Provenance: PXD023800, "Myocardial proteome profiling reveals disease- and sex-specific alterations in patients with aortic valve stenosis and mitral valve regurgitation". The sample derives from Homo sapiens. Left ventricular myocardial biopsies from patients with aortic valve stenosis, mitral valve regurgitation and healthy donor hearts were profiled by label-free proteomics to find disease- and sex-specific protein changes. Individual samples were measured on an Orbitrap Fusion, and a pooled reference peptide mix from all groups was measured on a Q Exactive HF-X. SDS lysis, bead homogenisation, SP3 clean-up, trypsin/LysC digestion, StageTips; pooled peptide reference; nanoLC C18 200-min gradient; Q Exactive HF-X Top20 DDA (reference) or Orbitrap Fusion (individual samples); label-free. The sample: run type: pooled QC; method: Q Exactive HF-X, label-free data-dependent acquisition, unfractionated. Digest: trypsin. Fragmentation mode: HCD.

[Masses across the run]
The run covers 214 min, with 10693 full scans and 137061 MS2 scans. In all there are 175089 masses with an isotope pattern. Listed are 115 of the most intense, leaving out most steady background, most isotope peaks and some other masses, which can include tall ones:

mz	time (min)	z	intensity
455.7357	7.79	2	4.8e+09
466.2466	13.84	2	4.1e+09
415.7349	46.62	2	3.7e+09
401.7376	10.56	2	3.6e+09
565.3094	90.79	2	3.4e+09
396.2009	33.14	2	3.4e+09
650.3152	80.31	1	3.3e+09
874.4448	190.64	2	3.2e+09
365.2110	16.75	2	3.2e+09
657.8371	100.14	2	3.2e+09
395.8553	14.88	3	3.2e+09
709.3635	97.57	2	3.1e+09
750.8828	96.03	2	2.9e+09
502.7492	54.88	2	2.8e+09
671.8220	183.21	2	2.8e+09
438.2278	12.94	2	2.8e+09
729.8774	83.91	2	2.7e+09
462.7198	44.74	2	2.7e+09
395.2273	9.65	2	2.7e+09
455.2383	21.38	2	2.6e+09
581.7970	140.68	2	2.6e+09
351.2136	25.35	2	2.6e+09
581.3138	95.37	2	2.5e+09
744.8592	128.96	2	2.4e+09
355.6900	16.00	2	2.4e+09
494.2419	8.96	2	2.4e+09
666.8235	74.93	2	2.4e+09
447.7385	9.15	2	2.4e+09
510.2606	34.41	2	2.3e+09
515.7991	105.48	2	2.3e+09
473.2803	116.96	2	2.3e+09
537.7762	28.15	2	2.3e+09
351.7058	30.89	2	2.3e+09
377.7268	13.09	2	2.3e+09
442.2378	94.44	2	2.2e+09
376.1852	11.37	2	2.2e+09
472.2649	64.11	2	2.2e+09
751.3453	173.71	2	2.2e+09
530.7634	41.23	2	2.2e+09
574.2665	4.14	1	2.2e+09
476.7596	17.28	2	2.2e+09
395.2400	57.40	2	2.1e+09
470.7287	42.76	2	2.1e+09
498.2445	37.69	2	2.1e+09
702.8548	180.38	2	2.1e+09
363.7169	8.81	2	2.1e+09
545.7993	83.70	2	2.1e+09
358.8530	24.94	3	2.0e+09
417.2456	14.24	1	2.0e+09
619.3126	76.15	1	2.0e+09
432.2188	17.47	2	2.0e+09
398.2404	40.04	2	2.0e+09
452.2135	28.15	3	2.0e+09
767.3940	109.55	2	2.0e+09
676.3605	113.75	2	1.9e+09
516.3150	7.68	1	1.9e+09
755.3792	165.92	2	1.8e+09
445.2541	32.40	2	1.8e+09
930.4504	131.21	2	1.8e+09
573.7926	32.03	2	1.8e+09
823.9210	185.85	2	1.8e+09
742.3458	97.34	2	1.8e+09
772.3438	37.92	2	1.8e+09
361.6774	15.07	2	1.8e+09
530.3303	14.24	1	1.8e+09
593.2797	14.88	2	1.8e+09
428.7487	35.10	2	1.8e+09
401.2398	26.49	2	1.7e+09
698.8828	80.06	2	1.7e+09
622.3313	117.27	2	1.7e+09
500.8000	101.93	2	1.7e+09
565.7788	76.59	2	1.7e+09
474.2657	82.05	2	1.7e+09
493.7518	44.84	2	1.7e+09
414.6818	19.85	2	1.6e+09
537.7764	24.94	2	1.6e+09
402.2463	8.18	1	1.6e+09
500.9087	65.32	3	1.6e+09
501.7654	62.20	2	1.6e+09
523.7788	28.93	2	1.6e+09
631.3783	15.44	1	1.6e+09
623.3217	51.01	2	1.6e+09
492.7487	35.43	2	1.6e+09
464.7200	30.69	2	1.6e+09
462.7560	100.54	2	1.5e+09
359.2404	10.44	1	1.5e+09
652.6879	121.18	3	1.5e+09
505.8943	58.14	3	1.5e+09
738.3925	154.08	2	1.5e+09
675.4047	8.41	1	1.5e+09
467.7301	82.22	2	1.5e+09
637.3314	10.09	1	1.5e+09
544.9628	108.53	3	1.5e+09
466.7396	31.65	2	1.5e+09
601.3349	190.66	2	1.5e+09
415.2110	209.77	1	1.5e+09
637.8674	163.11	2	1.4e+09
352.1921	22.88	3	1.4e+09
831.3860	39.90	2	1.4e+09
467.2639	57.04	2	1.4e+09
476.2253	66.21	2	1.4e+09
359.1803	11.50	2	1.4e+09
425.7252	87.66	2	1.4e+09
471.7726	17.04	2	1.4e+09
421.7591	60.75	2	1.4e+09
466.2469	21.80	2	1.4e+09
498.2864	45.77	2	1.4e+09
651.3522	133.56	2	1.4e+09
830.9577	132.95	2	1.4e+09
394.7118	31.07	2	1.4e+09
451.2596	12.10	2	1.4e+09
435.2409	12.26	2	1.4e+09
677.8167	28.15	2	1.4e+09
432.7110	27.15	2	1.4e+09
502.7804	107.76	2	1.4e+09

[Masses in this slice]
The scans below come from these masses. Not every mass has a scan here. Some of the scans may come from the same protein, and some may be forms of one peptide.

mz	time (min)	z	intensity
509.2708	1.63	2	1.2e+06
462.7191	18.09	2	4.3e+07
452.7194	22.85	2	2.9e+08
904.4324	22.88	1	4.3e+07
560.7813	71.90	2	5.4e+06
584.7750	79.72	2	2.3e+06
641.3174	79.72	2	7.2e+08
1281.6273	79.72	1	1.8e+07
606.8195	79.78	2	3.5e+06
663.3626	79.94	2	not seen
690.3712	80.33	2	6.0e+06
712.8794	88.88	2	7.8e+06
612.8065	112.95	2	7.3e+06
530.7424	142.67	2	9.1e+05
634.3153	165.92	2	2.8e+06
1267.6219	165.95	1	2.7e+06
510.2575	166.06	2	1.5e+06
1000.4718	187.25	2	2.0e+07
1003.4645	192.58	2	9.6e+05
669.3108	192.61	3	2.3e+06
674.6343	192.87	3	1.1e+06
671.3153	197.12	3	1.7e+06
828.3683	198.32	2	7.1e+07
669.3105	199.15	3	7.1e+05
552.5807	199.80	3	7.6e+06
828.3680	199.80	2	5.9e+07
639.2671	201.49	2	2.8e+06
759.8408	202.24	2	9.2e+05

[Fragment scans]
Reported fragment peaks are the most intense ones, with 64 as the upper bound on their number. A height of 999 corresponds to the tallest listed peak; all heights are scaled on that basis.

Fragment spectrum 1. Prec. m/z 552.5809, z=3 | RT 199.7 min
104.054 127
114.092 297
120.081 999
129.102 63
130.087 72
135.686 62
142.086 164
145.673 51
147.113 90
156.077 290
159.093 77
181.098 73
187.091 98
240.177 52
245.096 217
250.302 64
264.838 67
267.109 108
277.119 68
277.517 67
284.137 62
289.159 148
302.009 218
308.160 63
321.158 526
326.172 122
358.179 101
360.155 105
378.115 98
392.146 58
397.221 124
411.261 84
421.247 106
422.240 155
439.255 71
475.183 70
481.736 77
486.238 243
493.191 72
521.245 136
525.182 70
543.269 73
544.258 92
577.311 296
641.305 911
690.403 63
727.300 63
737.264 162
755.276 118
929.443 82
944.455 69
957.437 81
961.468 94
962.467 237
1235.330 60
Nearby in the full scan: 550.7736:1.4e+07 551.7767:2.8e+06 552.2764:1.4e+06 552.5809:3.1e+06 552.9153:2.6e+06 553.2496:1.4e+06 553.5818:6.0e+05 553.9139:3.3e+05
Top hit: MMDFETFLPM(ox)LQH (95%)
Matched peaks: M immonium 104.054; F immonium 120.081; y1 156.077; internal-PM(ox) 245.096; y2-NH3 267.109; internal-FE 277.119; y2 284.137; y5-CH4SO^2+ 289.159; y5^2+ 321.158; internal-LPM(ox) 358.179; b3 378.115; internal-DFE 392.146; y3 397.221; internal-PM(ox)LQ 486.238; internal-DFET 493.191; b4 525.182; y4 544.258; y5-CH4SO 577.311; y5 641.305; b6-H2O 737.264; b6 755.276

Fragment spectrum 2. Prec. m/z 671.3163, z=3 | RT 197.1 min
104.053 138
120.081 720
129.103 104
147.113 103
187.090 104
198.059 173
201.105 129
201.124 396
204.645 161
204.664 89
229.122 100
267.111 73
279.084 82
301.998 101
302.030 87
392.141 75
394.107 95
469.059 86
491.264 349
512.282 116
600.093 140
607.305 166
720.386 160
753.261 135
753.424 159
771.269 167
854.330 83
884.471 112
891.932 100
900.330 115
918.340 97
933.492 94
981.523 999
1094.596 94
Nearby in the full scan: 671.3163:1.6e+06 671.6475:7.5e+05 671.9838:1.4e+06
Top hit: M(ox)MDFETFLPMLQHIS(fo)K (60%) / MM(ox)DFETFLPMLQHIS(fo)K (25%)
Matched peaks under the best match: M immonium 104.053; F immonium 120.081; y1-H2O 129.103; y1 147.113; b2 279.084; b3 394.107; y8^2+ 491.264; y4 512.282; internal-PMLQH 607.305; internal-PMLQHI 720.386; b6-H2O 753.261; y6 753.424; b6 771.269; y7 884.471; b7-H2O 900.330; b7 918.340; y8 981.523; y9 1094.596

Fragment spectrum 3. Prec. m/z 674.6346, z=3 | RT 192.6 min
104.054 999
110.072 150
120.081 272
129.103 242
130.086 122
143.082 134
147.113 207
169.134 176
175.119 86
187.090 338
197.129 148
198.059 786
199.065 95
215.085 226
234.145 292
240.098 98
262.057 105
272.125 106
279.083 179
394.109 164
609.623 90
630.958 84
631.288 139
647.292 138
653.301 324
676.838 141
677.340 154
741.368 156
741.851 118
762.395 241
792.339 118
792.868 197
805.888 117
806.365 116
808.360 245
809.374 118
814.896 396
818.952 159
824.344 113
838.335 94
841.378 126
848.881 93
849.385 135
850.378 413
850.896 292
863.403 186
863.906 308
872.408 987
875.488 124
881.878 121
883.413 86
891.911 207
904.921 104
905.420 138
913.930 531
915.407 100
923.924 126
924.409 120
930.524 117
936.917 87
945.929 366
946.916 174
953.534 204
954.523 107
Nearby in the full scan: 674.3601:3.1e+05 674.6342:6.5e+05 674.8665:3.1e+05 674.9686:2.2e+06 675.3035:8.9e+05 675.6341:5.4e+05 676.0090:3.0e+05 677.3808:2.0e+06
Top hit: MM(ox)DFETFLPMLQHISK and a calcium ion in place of two protons (+37.947 Da), position not fixed by the fragments (85%)
Matched peaks: M immonium 104.054; H immonium 110.072; F immonium 120.081; y1-H2O 129.103; y1-NH3 130.086; y1 147.113; b2-CH4SO 215.085; y2 234.145; b2 279.083; b3 394.109; y15^3+ 630.958; y15^3+ isotope 631.288; parent-CH4SO^3+ 653.301; y12^2+ 741.368; y13-H2O^2+ 805.888; y13^2+ 814.896; b13^2+ 838.335; y14-H2O^2+ 863.403; y14-H2O^2+ isotope 863.906; y14^2+ 872.408; y15-CH4SO^2+ 913.930; y15-H2O^2+ 936.917; y15^2+ 945.929; y8 953.534

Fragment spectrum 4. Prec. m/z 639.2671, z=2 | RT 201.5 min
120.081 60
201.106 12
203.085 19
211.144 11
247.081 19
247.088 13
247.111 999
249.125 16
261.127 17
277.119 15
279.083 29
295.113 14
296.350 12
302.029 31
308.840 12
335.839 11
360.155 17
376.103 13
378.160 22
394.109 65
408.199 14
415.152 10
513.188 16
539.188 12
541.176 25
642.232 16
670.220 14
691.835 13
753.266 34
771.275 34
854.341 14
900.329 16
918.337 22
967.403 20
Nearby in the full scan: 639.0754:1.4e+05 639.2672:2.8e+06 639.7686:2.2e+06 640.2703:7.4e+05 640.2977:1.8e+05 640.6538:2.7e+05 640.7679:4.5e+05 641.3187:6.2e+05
Top hit: M(ox)MDFETFLPM (55%) / MM(ox)DFETFLPM (40%)
Matched peaks under the best match: F immonium 120.081; internal-LP 211.144; y2 247.111; internal-TF 249.125; internal-FE 277.119; b2 279.083; b3-H2O 376.103; b3 394.109; b4 541.176; b5 670.220; b6-H2O 753.266; b6 771.275; b7-CH4SO 854.341; b7-H2O 900.329; b7 918.337

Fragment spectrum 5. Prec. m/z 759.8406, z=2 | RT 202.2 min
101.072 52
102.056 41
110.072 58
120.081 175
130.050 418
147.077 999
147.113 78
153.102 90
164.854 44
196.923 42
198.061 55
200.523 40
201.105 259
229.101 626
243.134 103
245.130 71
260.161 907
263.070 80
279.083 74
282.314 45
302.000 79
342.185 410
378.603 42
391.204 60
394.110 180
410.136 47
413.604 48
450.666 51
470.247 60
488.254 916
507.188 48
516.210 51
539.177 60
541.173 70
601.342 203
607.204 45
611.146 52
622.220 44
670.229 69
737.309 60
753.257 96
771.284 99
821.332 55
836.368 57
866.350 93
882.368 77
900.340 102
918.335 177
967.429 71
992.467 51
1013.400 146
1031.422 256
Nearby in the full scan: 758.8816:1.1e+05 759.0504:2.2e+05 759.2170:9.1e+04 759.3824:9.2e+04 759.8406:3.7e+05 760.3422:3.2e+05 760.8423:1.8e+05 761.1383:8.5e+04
Top hit: M(ox)MDFETFLPMLQ (55%) / MM(ox)DFETFLPMLQ (40%)
Matched peaks under the best match: Q immonium 101.072; E immonium 102.056; F immonium 120.081; y1-NH3 130.050; y1 147.077; internal-PM-CO 201.105; internal-PM 229.101; y2-NH3 243.134; internal-ML 245.130; y2 260.161; b2 279.083; internal-LPM 342.185; y3 391.204; b3 394.110; y4-H2O 470.247; y4 488.254; b4 541.173; y5 601.342; b5 670.229; b6-H2O 753.257; b6 771.284; b7-H2O 900.340; b7 918.335; b8-CH4SO 967.429; b8-H2O 1013.400; b8 1031.422

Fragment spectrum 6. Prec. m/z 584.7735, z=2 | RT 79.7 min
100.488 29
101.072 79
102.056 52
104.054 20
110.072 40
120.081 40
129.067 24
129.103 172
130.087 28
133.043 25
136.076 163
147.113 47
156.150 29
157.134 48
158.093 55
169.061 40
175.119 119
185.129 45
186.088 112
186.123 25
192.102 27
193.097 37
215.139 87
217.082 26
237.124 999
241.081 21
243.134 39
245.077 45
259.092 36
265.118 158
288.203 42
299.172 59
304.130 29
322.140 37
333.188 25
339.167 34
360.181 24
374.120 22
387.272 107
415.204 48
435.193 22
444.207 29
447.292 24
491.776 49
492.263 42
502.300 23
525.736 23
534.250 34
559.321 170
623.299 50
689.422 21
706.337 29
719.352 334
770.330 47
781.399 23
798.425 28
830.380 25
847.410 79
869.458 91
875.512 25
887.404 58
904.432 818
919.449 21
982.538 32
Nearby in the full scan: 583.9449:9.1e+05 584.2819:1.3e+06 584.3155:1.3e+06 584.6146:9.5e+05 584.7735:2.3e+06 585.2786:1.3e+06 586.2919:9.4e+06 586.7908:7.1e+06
Top hit: TYGQC(cam)GDVLR (99%)
Matched peaks: Q immonium 101.072; C(cam) immonium 133.043; Y immonium 136.076; y1-NH3 158.093; y1 175.119; internal-GQ 186.088; a2 237.124; b2 265.118; y2 288.203; b3-H2O 304.130; b3 322.140; y6^2+ 360.181; y3 387.272; y7-H2O^2+ 415.204; y8-NH3^2+ 444.207; y4 502.300; y9-NH3^2+ 525.736; y9^2+ 534.250; y5 559.321; y6 719.352; y7-NH3 830.380; y7 847.410; y8-NH3 887.404; y8 904.432

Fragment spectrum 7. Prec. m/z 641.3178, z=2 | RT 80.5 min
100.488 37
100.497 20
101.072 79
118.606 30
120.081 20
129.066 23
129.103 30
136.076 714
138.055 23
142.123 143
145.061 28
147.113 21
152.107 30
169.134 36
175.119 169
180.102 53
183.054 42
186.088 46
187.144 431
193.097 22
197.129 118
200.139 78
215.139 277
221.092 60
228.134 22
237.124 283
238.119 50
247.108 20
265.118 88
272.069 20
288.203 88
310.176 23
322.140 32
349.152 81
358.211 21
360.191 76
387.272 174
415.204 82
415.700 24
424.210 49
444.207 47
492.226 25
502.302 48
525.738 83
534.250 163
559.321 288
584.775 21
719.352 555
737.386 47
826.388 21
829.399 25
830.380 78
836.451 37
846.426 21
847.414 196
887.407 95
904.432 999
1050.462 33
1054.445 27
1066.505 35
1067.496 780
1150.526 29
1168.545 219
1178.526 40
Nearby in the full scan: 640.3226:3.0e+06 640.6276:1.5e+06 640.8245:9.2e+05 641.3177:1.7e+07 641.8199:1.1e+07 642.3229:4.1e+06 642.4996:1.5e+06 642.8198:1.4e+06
Relative to scan 6, the neutral mass is about 113.09 Da heavier. The two peak together, so the shorter may have broken off the longer in the ion source. The peaks in common include scan 6's y2, y3, y4, y5, y6, y7, y8 and y9^2+.
Top hit: ITYGQC(cam)GDVLR (99%)
Matched peaks: Q immonium 101.072; Y immonium 136.076; y1 175.119; internal-GQ 186.088; a2 187.144; internal-YG-CO 193.097; b2-H2O 197.129; b2 215.139; internal-YG 221.092; internal-TY-CO 237.124; internal-TY-H2O 247.108; internal-TY 265.118; y2 288.203; internal-TYG 322.140; internal-YGQ 349.152; b3-H2O 360.191; y3 387.272; y7-H2O^2+ 415.204; y7-NH3^2+ 415.700; y7^2+ 424.210; y8-NH3^2+ 444.207; y4 502.302; y9-NH3^2+ 525.738; y9^2+ 534.250; y5 559.321; y10^2+ 584.775; y6 719.352; y7-H2O 829.399; y7-NH3 830.380; y7 847.414; y8-NH3 887.407; y8 904.432; y9-NH3 1050.462; y9 1067.496; y10-H2O 1150.526; y10 1168.545

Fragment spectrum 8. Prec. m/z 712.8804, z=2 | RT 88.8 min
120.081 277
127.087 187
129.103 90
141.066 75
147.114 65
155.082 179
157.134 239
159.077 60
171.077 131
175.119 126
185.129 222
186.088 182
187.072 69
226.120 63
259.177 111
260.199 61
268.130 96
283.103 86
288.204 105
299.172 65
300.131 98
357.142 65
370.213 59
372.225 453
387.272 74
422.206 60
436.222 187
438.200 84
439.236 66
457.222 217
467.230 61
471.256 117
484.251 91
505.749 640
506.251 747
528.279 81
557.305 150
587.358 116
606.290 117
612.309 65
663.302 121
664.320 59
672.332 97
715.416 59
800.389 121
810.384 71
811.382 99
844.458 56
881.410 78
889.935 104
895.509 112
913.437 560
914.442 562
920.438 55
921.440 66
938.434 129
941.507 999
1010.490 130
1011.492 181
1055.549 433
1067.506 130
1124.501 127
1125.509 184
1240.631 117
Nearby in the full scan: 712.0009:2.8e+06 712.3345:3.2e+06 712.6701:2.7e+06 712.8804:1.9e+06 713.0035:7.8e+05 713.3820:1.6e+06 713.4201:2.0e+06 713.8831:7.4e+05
Top hit: ALGQNPT(fo)QAEVLR (90%)
Matched peaks: a2 157.134; y1 175.119; b2 185.129; y2 288.204; internal-LGQ 299.172; internal-GQN 300.131; b4 370.213; y3 387.272; b5-NH3 467.230; y8^2+ 471.256; b5 484.251; y9^2+ 528.279; y5 587.358; y11-NH3^2+ 612.309; y6 715.416; y7 844.458; y8 941.507; y9 1055.549; y11 1240.631

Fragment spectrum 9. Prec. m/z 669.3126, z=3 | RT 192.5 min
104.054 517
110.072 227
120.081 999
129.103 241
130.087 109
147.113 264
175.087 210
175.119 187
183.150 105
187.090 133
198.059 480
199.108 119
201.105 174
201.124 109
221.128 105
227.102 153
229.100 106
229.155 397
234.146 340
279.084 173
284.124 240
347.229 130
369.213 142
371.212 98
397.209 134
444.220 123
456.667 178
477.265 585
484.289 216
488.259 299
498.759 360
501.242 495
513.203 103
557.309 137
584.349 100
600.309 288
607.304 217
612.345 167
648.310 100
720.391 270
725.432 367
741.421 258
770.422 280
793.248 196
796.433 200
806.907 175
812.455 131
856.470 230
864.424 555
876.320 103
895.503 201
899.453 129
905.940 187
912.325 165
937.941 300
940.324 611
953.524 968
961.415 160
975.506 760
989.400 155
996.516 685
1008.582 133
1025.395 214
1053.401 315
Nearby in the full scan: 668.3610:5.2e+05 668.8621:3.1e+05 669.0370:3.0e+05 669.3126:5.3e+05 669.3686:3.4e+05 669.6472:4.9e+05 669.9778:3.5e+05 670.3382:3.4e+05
Compared with scan 3, this peptide measures about 15.97 Da lighter. Shared peaks include scan 3's b2, y1, y2 and y8. Moved by the same mass, divided by the ion's charge: scan 3's y13^2+ to 806.907, y14^2+ to 864.424, y15^2+ to 937.941.
Top hit: MM(ox)DFETFLPMLQHISK and a sodium ion in place of a proton (+21.982 Da), position not fixed by the fragments (70%) / M(ox)MDFETFLPMLQHISK + a sodium ion in place of a proton (+21.982 Da) (site open) (15%)
Matched peaks under the best match: M immonium 104.054; H immonium 110.072; F immonium 120.081; y1-H2O 129.103; y1-NH3 130.087; y1 147.113; internal-PM-CO 201.105; internal-IS 201.124; internal-PM 229.100; y2 234.146; b2 279.084; y3 347.229; y8^2+ 477.265; y4 484.289; internal-PMLQH 607.304; y5 612.345; internal-PMLQHI 720.391; y6 725.432; b6 793.248; y13^2+ 806.907; y7 856.470; y14^2+ 864.424; b7-CH4SO 876.320; y15-CH4SO^2+ 905.940; a7 912.325; y15^2+ 937.941; b7 940.324; y8 953.524; b8-CH4SO 989.400; b8 1053.401

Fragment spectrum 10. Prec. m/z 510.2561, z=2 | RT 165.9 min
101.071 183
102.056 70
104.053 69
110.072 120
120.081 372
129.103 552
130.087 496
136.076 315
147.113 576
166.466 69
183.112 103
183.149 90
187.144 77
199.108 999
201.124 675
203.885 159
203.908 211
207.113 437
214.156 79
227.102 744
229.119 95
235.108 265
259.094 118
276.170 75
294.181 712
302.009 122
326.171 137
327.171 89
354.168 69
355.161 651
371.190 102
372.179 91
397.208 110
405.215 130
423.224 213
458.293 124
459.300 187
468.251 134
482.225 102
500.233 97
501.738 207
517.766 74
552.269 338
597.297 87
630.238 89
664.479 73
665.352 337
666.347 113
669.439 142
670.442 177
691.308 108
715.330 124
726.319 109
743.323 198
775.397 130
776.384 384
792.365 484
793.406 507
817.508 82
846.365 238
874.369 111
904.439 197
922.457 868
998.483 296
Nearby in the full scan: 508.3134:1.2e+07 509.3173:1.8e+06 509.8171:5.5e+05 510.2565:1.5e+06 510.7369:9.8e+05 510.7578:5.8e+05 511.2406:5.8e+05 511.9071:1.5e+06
Top hit: PEQIEEFK (99%)
Matched peaks: Q immonium 101.071; E immonium 102.056; F immonium 120.081; y1-H2O 129.103; y1-NH3 130.087; y1 147.113; a2 199.108; b2 227.102; internal-EE 259.094; y2-H2O 276.170; y2 294.181; a3 327.171; internal-IEE-H2O 354.168; b3 355.161; internal-EQI 371.190; internal-IEE 372.179; y6^2+ 397.208; y3-H2O 405.215; y3 423.224; b4 468.251; internal-EQIE 500.233; parent-NH3^2+ 501.738; y4 552.269; b5 597.297; y5 665.352; b6 726.319; y6-H2O 775.397; y6-NH3 776.384; y6 793.406; y7-H2O 904.439; y7 922.457

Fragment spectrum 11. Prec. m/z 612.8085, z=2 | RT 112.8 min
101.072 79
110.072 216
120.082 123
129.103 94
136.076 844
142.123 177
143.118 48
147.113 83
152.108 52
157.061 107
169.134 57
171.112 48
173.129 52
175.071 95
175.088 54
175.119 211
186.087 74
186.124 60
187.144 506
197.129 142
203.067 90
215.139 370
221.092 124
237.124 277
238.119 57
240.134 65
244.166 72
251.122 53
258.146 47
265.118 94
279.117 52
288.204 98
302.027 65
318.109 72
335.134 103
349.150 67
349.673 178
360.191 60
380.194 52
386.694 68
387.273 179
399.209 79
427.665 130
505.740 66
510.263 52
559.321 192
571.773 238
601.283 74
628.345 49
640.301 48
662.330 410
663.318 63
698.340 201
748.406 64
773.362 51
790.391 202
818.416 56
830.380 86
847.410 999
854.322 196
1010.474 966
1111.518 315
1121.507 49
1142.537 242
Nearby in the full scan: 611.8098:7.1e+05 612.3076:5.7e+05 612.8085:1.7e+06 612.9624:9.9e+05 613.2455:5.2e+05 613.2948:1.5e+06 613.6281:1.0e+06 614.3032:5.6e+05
Compared with scan 7, this peptide measures about 57.02 Da lighter. The peaks in common include scan 7's b2, y1, y2, y3 and y5. Moved by the same mass, divided by the ion's charge: scan 7's y6 to 662.330, y7 to 790.391, y8 to 847.410, y9 to 1010.474, y9^2+ to 505.740.
Top hit: ITYGQCGDVLR (99%)
Matched peaks: Q immonium 101.072; Y immonium 136.076; y1 175.119; internal-GQ 186.087; a2 187.144; b2-H2O 197.129; b2 215.139; internal-YG 221.092; internal-TY-CO 237.124; internal-TY 265.118; y2 288.204; internal-YGQ 349.150; b3-H2O 360.191; y7-H2O^2+ 386.694; y3 387.273; y9^2+ 505.740; y5 559.321; y6 662.330; y7-NH3 773.362; y7 790.391; y8-NH3 830.380; y8 847.410; y9 1010.474; y10 1111.518

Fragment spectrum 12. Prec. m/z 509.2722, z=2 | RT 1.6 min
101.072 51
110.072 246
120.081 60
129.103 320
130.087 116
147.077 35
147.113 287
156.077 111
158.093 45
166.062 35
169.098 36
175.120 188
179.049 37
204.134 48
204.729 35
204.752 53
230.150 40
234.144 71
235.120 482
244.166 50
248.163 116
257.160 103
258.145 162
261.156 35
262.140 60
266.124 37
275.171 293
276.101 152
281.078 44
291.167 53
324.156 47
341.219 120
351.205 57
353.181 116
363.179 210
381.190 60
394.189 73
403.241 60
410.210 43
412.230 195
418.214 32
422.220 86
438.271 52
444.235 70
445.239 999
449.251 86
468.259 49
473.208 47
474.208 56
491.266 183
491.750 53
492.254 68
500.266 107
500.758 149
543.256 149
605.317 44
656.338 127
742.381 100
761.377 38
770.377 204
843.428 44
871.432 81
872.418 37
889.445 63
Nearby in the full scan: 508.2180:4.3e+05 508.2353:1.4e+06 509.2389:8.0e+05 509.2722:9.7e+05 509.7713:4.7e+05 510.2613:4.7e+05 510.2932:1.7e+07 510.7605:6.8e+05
Top hit: unknown

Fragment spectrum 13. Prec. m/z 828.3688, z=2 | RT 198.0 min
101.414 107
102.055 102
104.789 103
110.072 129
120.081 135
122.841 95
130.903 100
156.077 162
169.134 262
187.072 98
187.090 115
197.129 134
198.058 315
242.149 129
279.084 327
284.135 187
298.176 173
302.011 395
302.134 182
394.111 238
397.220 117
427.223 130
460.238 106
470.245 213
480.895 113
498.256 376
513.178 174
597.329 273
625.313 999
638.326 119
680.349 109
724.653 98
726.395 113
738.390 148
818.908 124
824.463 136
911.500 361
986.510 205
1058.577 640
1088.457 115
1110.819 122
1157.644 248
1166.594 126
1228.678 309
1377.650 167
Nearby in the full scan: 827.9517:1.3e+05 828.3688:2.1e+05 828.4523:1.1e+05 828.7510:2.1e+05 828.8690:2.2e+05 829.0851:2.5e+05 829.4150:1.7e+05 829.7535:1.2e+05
The same neutral mass as scan 1, in a different charge state, but 2 min earlier. A modification may sit on another residue here, which would move the fragments between the two sites. The peaks in common include scan 1's y1, y2 and y3.
Top hit: MM(ox)DFETFLPMLQH (60%) / M(ox)MDFETFLPMLQH (40%)
Matched peaks under the best match: E immonium 102.055; H immonium 110.072; F immonium 120.081; y1 156.077; b2 279.084; y2 284.135; b3 394.111; y3 397.220; internal-PMLQ 470.245; y5 625.313; y6 738.390; y8 986.510; y11 1377.650

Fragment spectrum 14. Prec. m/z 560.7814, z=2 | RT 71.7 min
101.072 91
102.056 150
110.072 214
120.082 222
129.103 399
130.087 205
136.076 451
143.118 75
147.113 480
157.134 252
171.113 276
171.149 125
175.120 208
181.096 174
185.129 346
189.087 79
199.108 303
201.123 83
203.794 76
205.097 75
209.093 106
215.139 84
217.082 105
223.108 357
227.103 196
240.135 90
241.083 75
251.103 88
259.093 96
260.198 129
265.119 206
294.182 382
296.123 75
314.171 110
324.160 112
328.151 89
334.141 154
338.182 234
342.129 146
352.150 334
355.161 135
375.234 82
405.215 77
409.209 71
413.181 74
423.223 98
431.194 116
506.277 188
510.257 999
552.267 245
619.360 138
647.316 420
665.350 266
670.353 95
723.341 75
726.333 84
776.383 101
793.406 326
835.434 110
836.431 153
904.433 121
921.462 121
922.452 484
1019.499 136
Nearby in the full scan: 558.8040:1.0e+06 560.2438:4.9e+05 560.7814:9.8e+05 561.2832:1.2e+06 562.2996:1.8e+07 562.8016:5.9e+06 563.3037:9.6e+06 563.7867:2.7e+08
Compared with scan 10, the neutral mass is about 101.05 Da heavier. Recurring here: that scan's y1, y2, y3, y4, y5, y6 and y7. Shifted by that mass: scan 10's b2 to 328.151 (b3 here).
Top hit: TPEQIEEFK (99%)
Matched peaks: Q immonium 101.072; E immonium 102.056; F immonium 120.082; y1-H2O 129.103; y1-NH3 130.087; y1 147.113; a2 171.113; b2-H2O 181.096; b2 199.108; internal-PE-H2O 209.093; internal-PE 227.103; internal-EE-H2O 241.083; internal-EE 259.093; y2 294.182; b3 328.151; internal-PEQ 355.161; y3-H2O 405.215; y3 423.223; y8^2+ 510.257; y4 552.267; y5 665.350; internal-PEQIEE 726.333; y6-NH3 776.383; y6 793.406; y7-H2O 904.433; y7 922.452; y8 1019.499

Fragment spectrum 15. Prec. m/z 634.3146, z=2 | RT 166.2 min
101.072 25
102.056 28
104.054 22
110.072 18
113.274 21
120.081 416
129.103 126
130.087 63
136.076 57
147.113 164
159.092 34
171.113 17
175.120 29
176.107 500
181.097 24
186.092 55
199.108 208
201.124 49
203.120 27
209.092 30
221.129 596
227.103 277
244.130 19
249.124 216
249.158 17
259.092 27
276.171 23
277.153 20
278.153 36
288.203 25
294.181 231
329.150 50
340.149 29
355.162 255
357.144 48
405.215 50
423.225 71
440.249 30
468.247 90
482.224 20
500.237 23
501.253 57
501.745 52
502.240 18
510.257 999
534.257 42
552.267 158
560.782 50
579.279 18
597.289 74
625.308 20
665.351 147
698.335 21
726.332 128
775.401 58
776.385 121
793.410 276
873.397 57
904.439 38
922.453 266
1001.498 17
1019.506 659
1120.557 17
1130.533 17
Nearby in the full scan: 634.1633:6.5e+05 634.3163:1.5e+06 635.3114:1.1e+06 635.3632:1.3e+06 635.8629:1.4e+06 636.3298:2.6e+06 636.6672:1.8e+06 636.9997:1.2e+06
Against scan 14, the neutral mass is about 147.07 Da heavier. The peaks in common include scan 14's y2, y3, y4, y5, y6, y7, y8 and y8^2+.
Top hit: FTPEQIEEFK (99%)
Matched peaks: Q immonium 101.072; E immonium 102.056; F immonium 120.081; y1-H2O 129.103; y1-NH3 130.087; y1 147.113; internal-TP-CO 171.113; internal-TP-H2O 181.097; internal-TP 199.108; internal-PE-H2O 209.092; a2 221.129; internal-PE 227.103; b2 249.124; internal-EE 259.092; y2-H2O 276.171; y2-NH3 277.153; y2 294.181; internal-PEQ 355.162; y3-H2O 405.215; y3 423.225; internal-PEQI 468.247; internal-EQIE 500.237; y8-H2O^2+ 501.253; y8-NH3^2+ 501.745; y8^2+ 510.257; y4-H2O 534.257; y4 552.267; y9^2+ 560.782; internal-PEQIE 597.289; parent-H2O^2+ 625.308; y5 665.351; internal-PEQIEE 726.332; y6-H2O 775.401; y6-NH3 776.385; y6 793.410; y7-H2O 904.439; y7 922.453; y8-H2O 1001.498; y8 1019.506; y9 1120.557

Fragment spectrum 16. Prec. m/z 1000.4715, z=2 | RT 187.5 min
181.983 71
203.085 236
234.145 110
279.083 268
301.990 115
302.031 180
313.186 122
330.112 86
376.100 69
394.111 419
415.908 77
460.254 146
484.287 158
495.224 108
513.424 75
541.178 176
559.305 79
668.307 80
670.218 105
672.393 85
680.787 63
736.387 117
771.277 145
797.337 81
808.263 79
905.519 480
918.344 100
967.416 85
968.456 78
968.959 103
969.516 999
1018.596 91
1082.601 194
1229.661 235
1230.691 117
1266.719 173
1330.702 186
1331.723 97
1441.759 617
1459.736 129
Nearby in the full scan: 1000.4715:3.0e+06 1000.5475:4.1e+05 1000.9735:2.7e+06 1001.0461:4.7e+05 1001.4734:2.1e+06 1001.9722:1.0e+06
Against scan 3, this peptide measures about 21.95 Da lighter. The peaks in common include that scan's b2, b3 and y2.
Top hit: M(ox)MDFETFLPM(ox)LQHISK (70%) / MM(ox)DFETFLPM(ox)LQHISK (25%)
Matched peaks under the best match: y2 234.145; b2 279.083; b3-CH4SO 330.112; b3-H2O 376.100; b3 394.111; y4 484.287; b4 541.178; b5 670.218; b6 771.277; y8-CH4SO 905.519; b7 918.344; b8-CH4SO 967.416; y8 969.516; y9 1082.601; y10 1229.661; y11-CH4SO 1266.719; y11 1330.702; y12-H2O 1441.759; y12 1459.736

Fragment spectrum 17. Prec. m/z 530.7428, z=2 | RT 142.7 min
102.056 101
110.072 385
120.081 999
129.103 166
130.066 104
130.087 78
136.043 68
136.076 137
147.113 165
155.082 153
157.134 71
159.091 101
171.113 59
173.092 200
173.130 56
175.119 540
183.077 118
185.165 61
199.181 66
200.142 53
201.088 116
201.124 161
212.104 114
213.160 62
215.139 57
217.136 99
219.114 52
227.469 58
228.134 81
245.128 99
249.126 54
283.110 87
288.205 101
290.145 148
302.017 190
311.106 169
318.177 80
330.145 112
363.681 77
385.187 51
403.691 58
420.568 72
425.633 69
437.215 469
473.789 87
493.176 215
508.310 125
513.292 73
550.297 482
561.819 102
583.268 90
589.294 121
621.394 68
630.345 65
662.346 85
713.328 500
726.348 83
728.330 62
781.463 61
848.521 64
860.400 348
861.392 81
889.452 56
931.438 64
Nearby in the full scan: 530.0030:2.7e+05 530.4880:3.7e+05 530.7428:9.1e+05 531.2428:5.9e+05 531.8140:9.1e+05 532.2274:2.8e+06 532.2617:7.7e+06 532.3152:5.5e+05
Top hit: EAFM(diox)LFDR (90%)
Matched peaks: a1 102.056; F immonium 120.081; a2 173.092; y1 175.119; b2-H2O 183.077; b2 201.088; internal-AF 219.114; internal-FM(diox)-CO 283.110; y2 290.145; internal-FM(diox) 311.106; b3-H2O 330.145; y3 437.215; b4-H2O 493.176; y4 550.297; y5 713.328; y6 860.400; y7 931.438

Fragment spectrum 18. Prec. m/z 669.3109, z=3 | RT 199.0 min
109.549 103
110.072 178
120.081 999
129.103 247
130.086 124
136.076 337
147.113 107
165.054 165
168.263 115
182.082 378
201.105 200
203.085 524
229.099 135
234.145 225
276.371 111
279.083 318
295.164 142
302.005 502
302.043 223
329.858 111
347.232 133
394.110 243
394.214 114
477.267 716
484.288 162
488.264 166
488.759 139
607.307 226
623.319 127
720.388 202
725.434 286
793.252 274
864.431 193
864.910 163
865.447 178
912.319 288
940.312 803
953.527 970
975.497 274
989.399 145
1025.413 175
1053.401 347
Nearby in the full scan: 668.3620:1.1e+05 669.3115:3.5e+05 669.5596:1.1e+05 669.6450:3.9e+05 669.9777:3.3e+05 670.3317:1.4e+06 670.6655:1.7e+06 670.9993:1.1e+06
Against scan 3, the neutral mass is about 15.97 Da lighter. The peaks in common include that scan's b2, b3, y1, y2 and y8. Moved by the same mass, divided by the ion's charge: scan 3's y14^2+ to 864.431.
Top hit: M(ox)MDFETFLPMLQHISK, carrying a sodium ion in place of a proton (+21.982 Da) at an undetermined site (50%) / MM(ox)DFETFLPMLQHISK, carrying a sodium ion in place of a proton (+21.982 Da) at an undetermined site (40%)
Matched peaks under the best match: H immonium 110.072; F immonium 120.081; y1-H2O 129.103; y1-NH3 130.086; y1 147.113; internal-PM-CO 201.105; internal-PM 229.099; y2 234.145; b2 279.083; y3 347.232; b3 394.110; y8^2+ 477.267; y4 484.288; internal-PMLQH 607.307; internal-PMLQHI 720.388; y6 725.434; b6 793.252; y14^2+ 864.431; a7 912.319; b7 940.312; y8 953.527; b8-CH4SO 989.399; a8 1025.413; b8 1053.401

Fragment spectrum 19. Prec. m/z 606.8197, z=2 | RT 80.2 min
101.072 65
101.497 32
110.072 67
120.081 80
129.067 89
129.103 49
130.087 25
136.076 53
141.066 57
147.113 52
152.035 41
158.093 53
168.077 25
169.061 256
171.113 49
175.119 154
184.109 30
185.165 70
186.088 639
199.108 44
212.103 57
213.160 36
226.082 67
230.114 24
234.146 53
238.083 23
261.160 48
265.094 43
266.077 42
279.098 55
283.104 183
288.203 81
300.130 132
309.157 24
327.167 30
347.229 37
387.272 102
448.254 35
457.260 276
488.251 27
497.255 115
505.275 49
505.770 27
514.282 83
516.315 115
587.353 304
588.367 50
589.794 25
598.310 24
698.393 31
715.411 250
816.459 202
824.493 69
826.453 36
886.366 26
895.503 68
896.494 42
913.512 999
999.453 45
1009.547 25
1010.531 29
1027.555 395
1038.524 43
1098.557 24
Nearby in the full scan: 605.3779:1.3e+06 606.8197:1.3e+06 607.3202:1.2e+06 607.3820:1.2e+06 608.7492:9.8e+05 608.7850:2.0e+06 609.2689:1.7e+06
Relative to scan 8, this peptide measures about 212.12 Da lighter. The peaks in common include that scan's y1, y2, y3, y5 and y6.
Top hit: GQNPTQAEVLR (99%)
Matched peaks: Q immonium 101.072; a2 158.093; b2-H2O 168.077; b2-NH3 169.061; internal-PT-CO 171.113; y1 175.119; internal-NP-CO 184.109; internal-VL-CO 185.165; b2 186.088; internal-PT 199.108; internal-NP 212.103; internal-VL 213.160; internal-TQ 230.114; b3-NH3 283.104; y2 288.203; b3 300.130; internal-PTQ-H2O 309.157; internal-PTQ 327.167; y3 387.272; y8-H2O^2+ 448.254; y8^2+ 457.260; y9-H2O^2+ 505.275; y9-NH3^2+ 505.770; y9^2+ 514.282; y4 516.315; y5 587.353; parent-NH3^2+ 598.310; y6 715.411; y7 816.459; y8-H2O 895.503; y8 913.512; y9-H2O 1009.547; y9-NH3 1010.531; y9 1027.555; b10 1038.524

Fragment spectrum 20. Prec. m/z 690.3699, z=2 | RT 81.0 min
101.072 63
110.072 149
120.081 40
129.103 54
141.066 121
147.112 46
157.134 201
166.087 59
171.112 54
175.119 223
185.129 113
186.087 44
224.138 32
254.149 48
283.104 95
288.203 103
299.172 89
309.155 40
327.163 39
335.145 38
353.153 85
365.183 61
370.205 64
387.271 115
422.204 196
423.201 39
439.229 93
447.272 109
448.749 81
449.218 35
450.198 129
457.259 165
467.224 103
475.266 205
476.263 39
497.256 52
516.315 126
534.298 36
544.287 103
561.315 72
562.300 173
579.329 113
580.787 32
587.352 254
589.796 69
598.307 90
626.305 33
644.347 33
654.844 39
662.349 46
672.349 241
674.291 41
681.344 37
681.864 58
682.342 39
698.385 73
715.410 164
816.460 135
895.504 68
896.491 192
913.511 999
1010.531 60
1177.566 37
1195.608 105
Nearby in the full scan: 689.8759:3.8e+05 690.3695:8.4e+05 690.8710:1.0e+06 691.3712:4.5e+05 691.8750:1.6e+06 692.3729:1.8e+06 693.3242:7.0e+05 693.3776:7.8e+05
Relative to scan 8, the neutral mass is about 45.02 Da lighter. The peaks in common include scan 8's b2, b4, y1, y2, y3, y5 and y6. Shifted by that mass: that scan's y9 to 1010.531, y11 to 1195.608.
Top hit: ALGQN(-nh3)PTQAEVLR (75%)
Matched peaks: Q immonium 101.072; a2 157.134; internal-LG 171.112; y1 175.119; b2 185.129; internal-GQ 186.087; b3-H2O 224.138; internal-GQN(-nh3) 283.104; y2 288.203; internal-LGQ 299.172; b4 370.205; y3 387.271; a5 439.229; y8-NH3^2+ 448.749; b5-H2O 449.218; b5-NH3 450.198; y8^2+ 457.259; b5 467.224; y9-NH3^2+ 497.256; y4 516.315; y5 587.352; y11-NH3^2+ 589.796; y11^2+ 598.307; y12^2+ 654.844; y6-NH3 698.385; y6 715.410; y7 816.460; y8-H2O 895.504; y8-NH3 896.491; y8 913.511; y9 1010.531; y11 1195.608

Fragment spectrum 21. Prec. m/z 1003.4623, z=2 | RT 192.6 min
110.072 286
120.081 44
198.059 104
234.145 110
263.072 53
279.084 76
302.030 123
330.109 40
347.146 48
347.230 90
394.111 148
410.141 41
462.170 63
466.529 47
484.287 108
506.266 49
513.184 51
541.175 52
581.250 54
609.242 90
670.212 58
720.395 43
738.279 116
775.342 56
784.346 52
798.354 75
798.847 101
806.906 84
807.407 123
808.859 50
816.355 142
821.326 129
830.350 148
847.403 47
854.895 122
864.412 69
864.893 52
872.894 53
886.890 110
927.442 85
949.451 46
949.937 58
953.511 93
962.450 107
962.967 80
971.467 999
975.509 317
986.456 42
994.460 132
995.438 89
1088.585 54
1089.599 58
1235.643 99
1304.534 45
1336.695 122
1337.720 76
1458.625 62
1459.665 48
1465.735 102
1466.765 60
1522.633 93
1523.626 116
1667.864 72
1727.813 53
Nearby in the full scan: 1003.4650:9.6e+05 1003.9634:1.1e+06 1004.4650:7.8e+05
Top hit: no reliable match

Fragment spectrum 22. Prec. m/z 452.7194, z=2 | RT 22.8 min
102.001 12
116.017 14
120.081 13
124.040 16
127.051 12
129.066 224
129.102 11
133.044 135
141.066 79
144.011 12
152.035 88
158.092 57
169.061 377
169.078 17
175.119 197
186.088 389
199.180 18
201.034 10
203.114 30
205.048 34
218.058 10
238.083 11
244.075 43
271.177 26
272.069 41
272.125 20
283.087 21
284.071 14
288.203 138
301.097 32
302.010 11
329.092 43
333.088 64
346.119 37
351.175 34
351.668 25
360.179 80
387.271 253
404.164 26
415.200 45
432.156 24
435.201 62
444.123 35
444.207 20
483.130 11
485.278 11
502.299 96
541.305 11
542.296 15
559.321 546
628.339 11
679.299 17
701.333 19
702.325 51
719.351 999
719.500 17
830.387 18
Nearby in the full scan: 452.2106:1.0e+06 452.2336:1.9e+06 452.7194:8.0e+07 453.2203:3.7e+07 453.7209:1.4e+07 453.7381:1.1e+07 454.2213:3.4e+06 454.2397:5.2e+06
Against scan 6, the neutral mass is about 264.11 Da lighter. The peaks in common include scan 6's y1, y2, y3, y4, y5, y6 and y6^2+.
Top hit: GQC(cam)GDVLR (99%)
Matched peaks: C(cam) immonium 133.044; a2 158.092; b2-NH3 169.061; y1 175.119; b2 186.088; internal-C(cam)G 218.058; y2-NH3 271.177; internal-GDV 272.125; y2 288.203; b3-NH3 329.092; internal-C(cam)GD 333.088; b3 346.119; y6-H2O^2+ 351.175; y6-NH3^2+ 351.668; y6^2+ 360.179; y3 387.271; y7-H2O^2+ 415.200; internal-C(cam)GDV 432.156; parent-NH3^2+ 444.207; y4 502.299; y5-H2O 541.305; y5-NH3 542.296; y5 559.321; y6-NH3 702.325; y6 719.351; y7-NH3 830.387

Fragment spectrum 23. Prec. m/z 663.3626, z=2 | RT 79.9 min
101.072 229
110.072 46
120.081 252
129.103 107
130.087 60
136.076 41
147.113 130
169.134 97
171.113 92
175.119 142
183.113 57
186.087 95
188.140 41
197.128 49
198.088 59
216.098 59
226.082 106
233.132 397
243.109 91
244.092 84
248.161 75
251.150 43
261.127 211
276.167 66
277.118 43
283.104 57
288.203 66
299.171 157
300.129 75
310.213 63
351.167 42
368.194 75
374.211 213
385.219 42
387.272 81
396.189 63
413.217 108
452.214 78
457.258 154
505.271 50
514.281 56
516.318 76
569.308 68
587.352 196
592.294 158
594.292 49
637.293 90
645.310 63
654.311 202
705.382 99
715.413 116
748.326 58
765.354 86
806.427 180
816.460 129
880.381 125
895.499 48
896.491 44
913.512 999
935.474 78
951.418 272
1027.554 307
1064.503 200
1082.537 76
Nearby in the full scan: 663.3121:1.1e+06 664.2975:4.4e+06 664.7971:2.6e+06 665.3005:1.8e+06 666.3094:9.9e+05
Against scan 19, the neutral mass is about 113.09 Da heavier. Recurring here: that scan's y4, y5, y6, y7, y8, y8^2+, y9 and y9^2+. Moved by the same mass: scan 19's b2 to 299.171 (b3 here), b3 to 413.217 (b4 here).
Top hit: LGQNPTQAEVLR (99%)
Matched peaks: Q immonium 101.072; b2 171.113; y1 175.119; y2 288.203; b3 299.171; internal-GQN 300.129; a4 385.219; y3 387.272; b4-NH3 396.189; b4 413.217; y8^2+ 457.258; y9-H2O^2+ 505.271; y9^2+ 514.281; y4 516.318; y10-H2O^2+ 569.308; y5 587.352; b6-NH3 594.292; y6 715.413; y7 816.460; y8-H2O 895.499; y8-NH3 896.491; y8 913.512; y9 1027.554

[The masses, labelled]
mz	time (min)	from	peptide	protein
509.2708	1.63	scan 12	no label	-
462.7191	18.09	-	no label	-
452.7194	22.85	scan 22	GQC(cam)GDVLR	MYL3 (or a close relative)
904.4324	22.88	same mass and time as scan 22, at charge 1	GQC(cam)GDVLR	MYL3 (or a close relative)
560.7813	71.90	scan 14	TPEQIEEFK	MYL3
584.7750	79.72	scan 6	TYGQC(cam)GDVLR	MYL3 (or a close relative)
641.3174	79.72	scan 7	ITYGQC(cam)GDVLR	MYL3 (or a close relative)
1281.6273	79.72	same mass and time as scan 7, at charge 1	ITYGQC(cam)GDVLR	MYL3 (or a close relative)
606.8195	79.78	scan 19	GQNPTQAEVLR	MYL3
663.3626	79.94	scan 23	LGQNPTQAEVLR	MYL3
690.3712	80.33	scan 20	ALGQN(-nh3)PTQAEVLR (uncertain)	MYL3, if the peptide is right
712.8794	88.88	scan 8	ALGQNPT(fo)QAEVLR	MYL3
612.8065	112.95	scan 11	ITYGQCGDVLR	MYL3 (or a close relative)
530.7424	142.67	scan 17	EAFM(diox)LFDR	MYL3
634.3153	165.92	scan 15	FTPEQIEEFK	MYL3
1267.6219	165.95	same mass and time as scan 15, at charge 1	FTPEQIEEFK	MYL3
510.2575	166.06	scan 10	PEQIEEFK	MYL3
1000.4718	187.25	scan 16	M(ox)MDFETFLPM(ox)LQHISK (site uncertain)	MYL3
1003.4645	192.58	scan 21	no label	-
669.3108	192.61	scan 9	MM(ox)DFETFLPMLQHISK and a sodium ion in place of a proton (+21.982 Da), position not fixed by the fragments (site uncertain)	MYL3
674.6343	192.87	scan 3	MM(ox)DFETFLPMLQHISK with a calcium ion in place of two protons (+37.947 Da); the site is not settled	MYL3
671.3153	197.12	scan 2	M(ox)MDFETFLPMLQHIS(fo)K (site uncertain)	MYL3
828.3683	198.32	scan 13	MM(ox)DFETFLPMLQH (site uncertain)	MYL3
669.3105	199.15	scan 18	M(ox)MDFETFLPMLQHISK, carrying a sodium ion in place of a proton (+21.982 Da) at an undetermined site (site uncertain)	MYL3
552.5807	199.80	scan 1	MMDFETFLPM(ox)LQH	MYL3
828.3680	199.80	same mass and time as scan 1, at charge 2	MMDFETFLPM(ox)LQH	MYL3
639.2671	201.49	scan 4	M(ox)MDFETFLPM (site uncertain)	MYL3
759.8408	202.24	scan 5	M(ox)MDFETFLPMLQ (site uncertain)	MYL3

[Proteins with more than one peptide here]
- Scans 1, 2, 3, 4, 5, 6, 7, 8, 9, 10, 11, 13, 14, 15, 16, 17, 18, 19, 22 and 23: 14 peptides of Myosin light chain 3 (MYL3, P08590). These scans cover residues 46-63, 71-94 and 108-123 of its 195 residues. 3 of the peptides could also come from a close relative. Scan 20 may belong here too.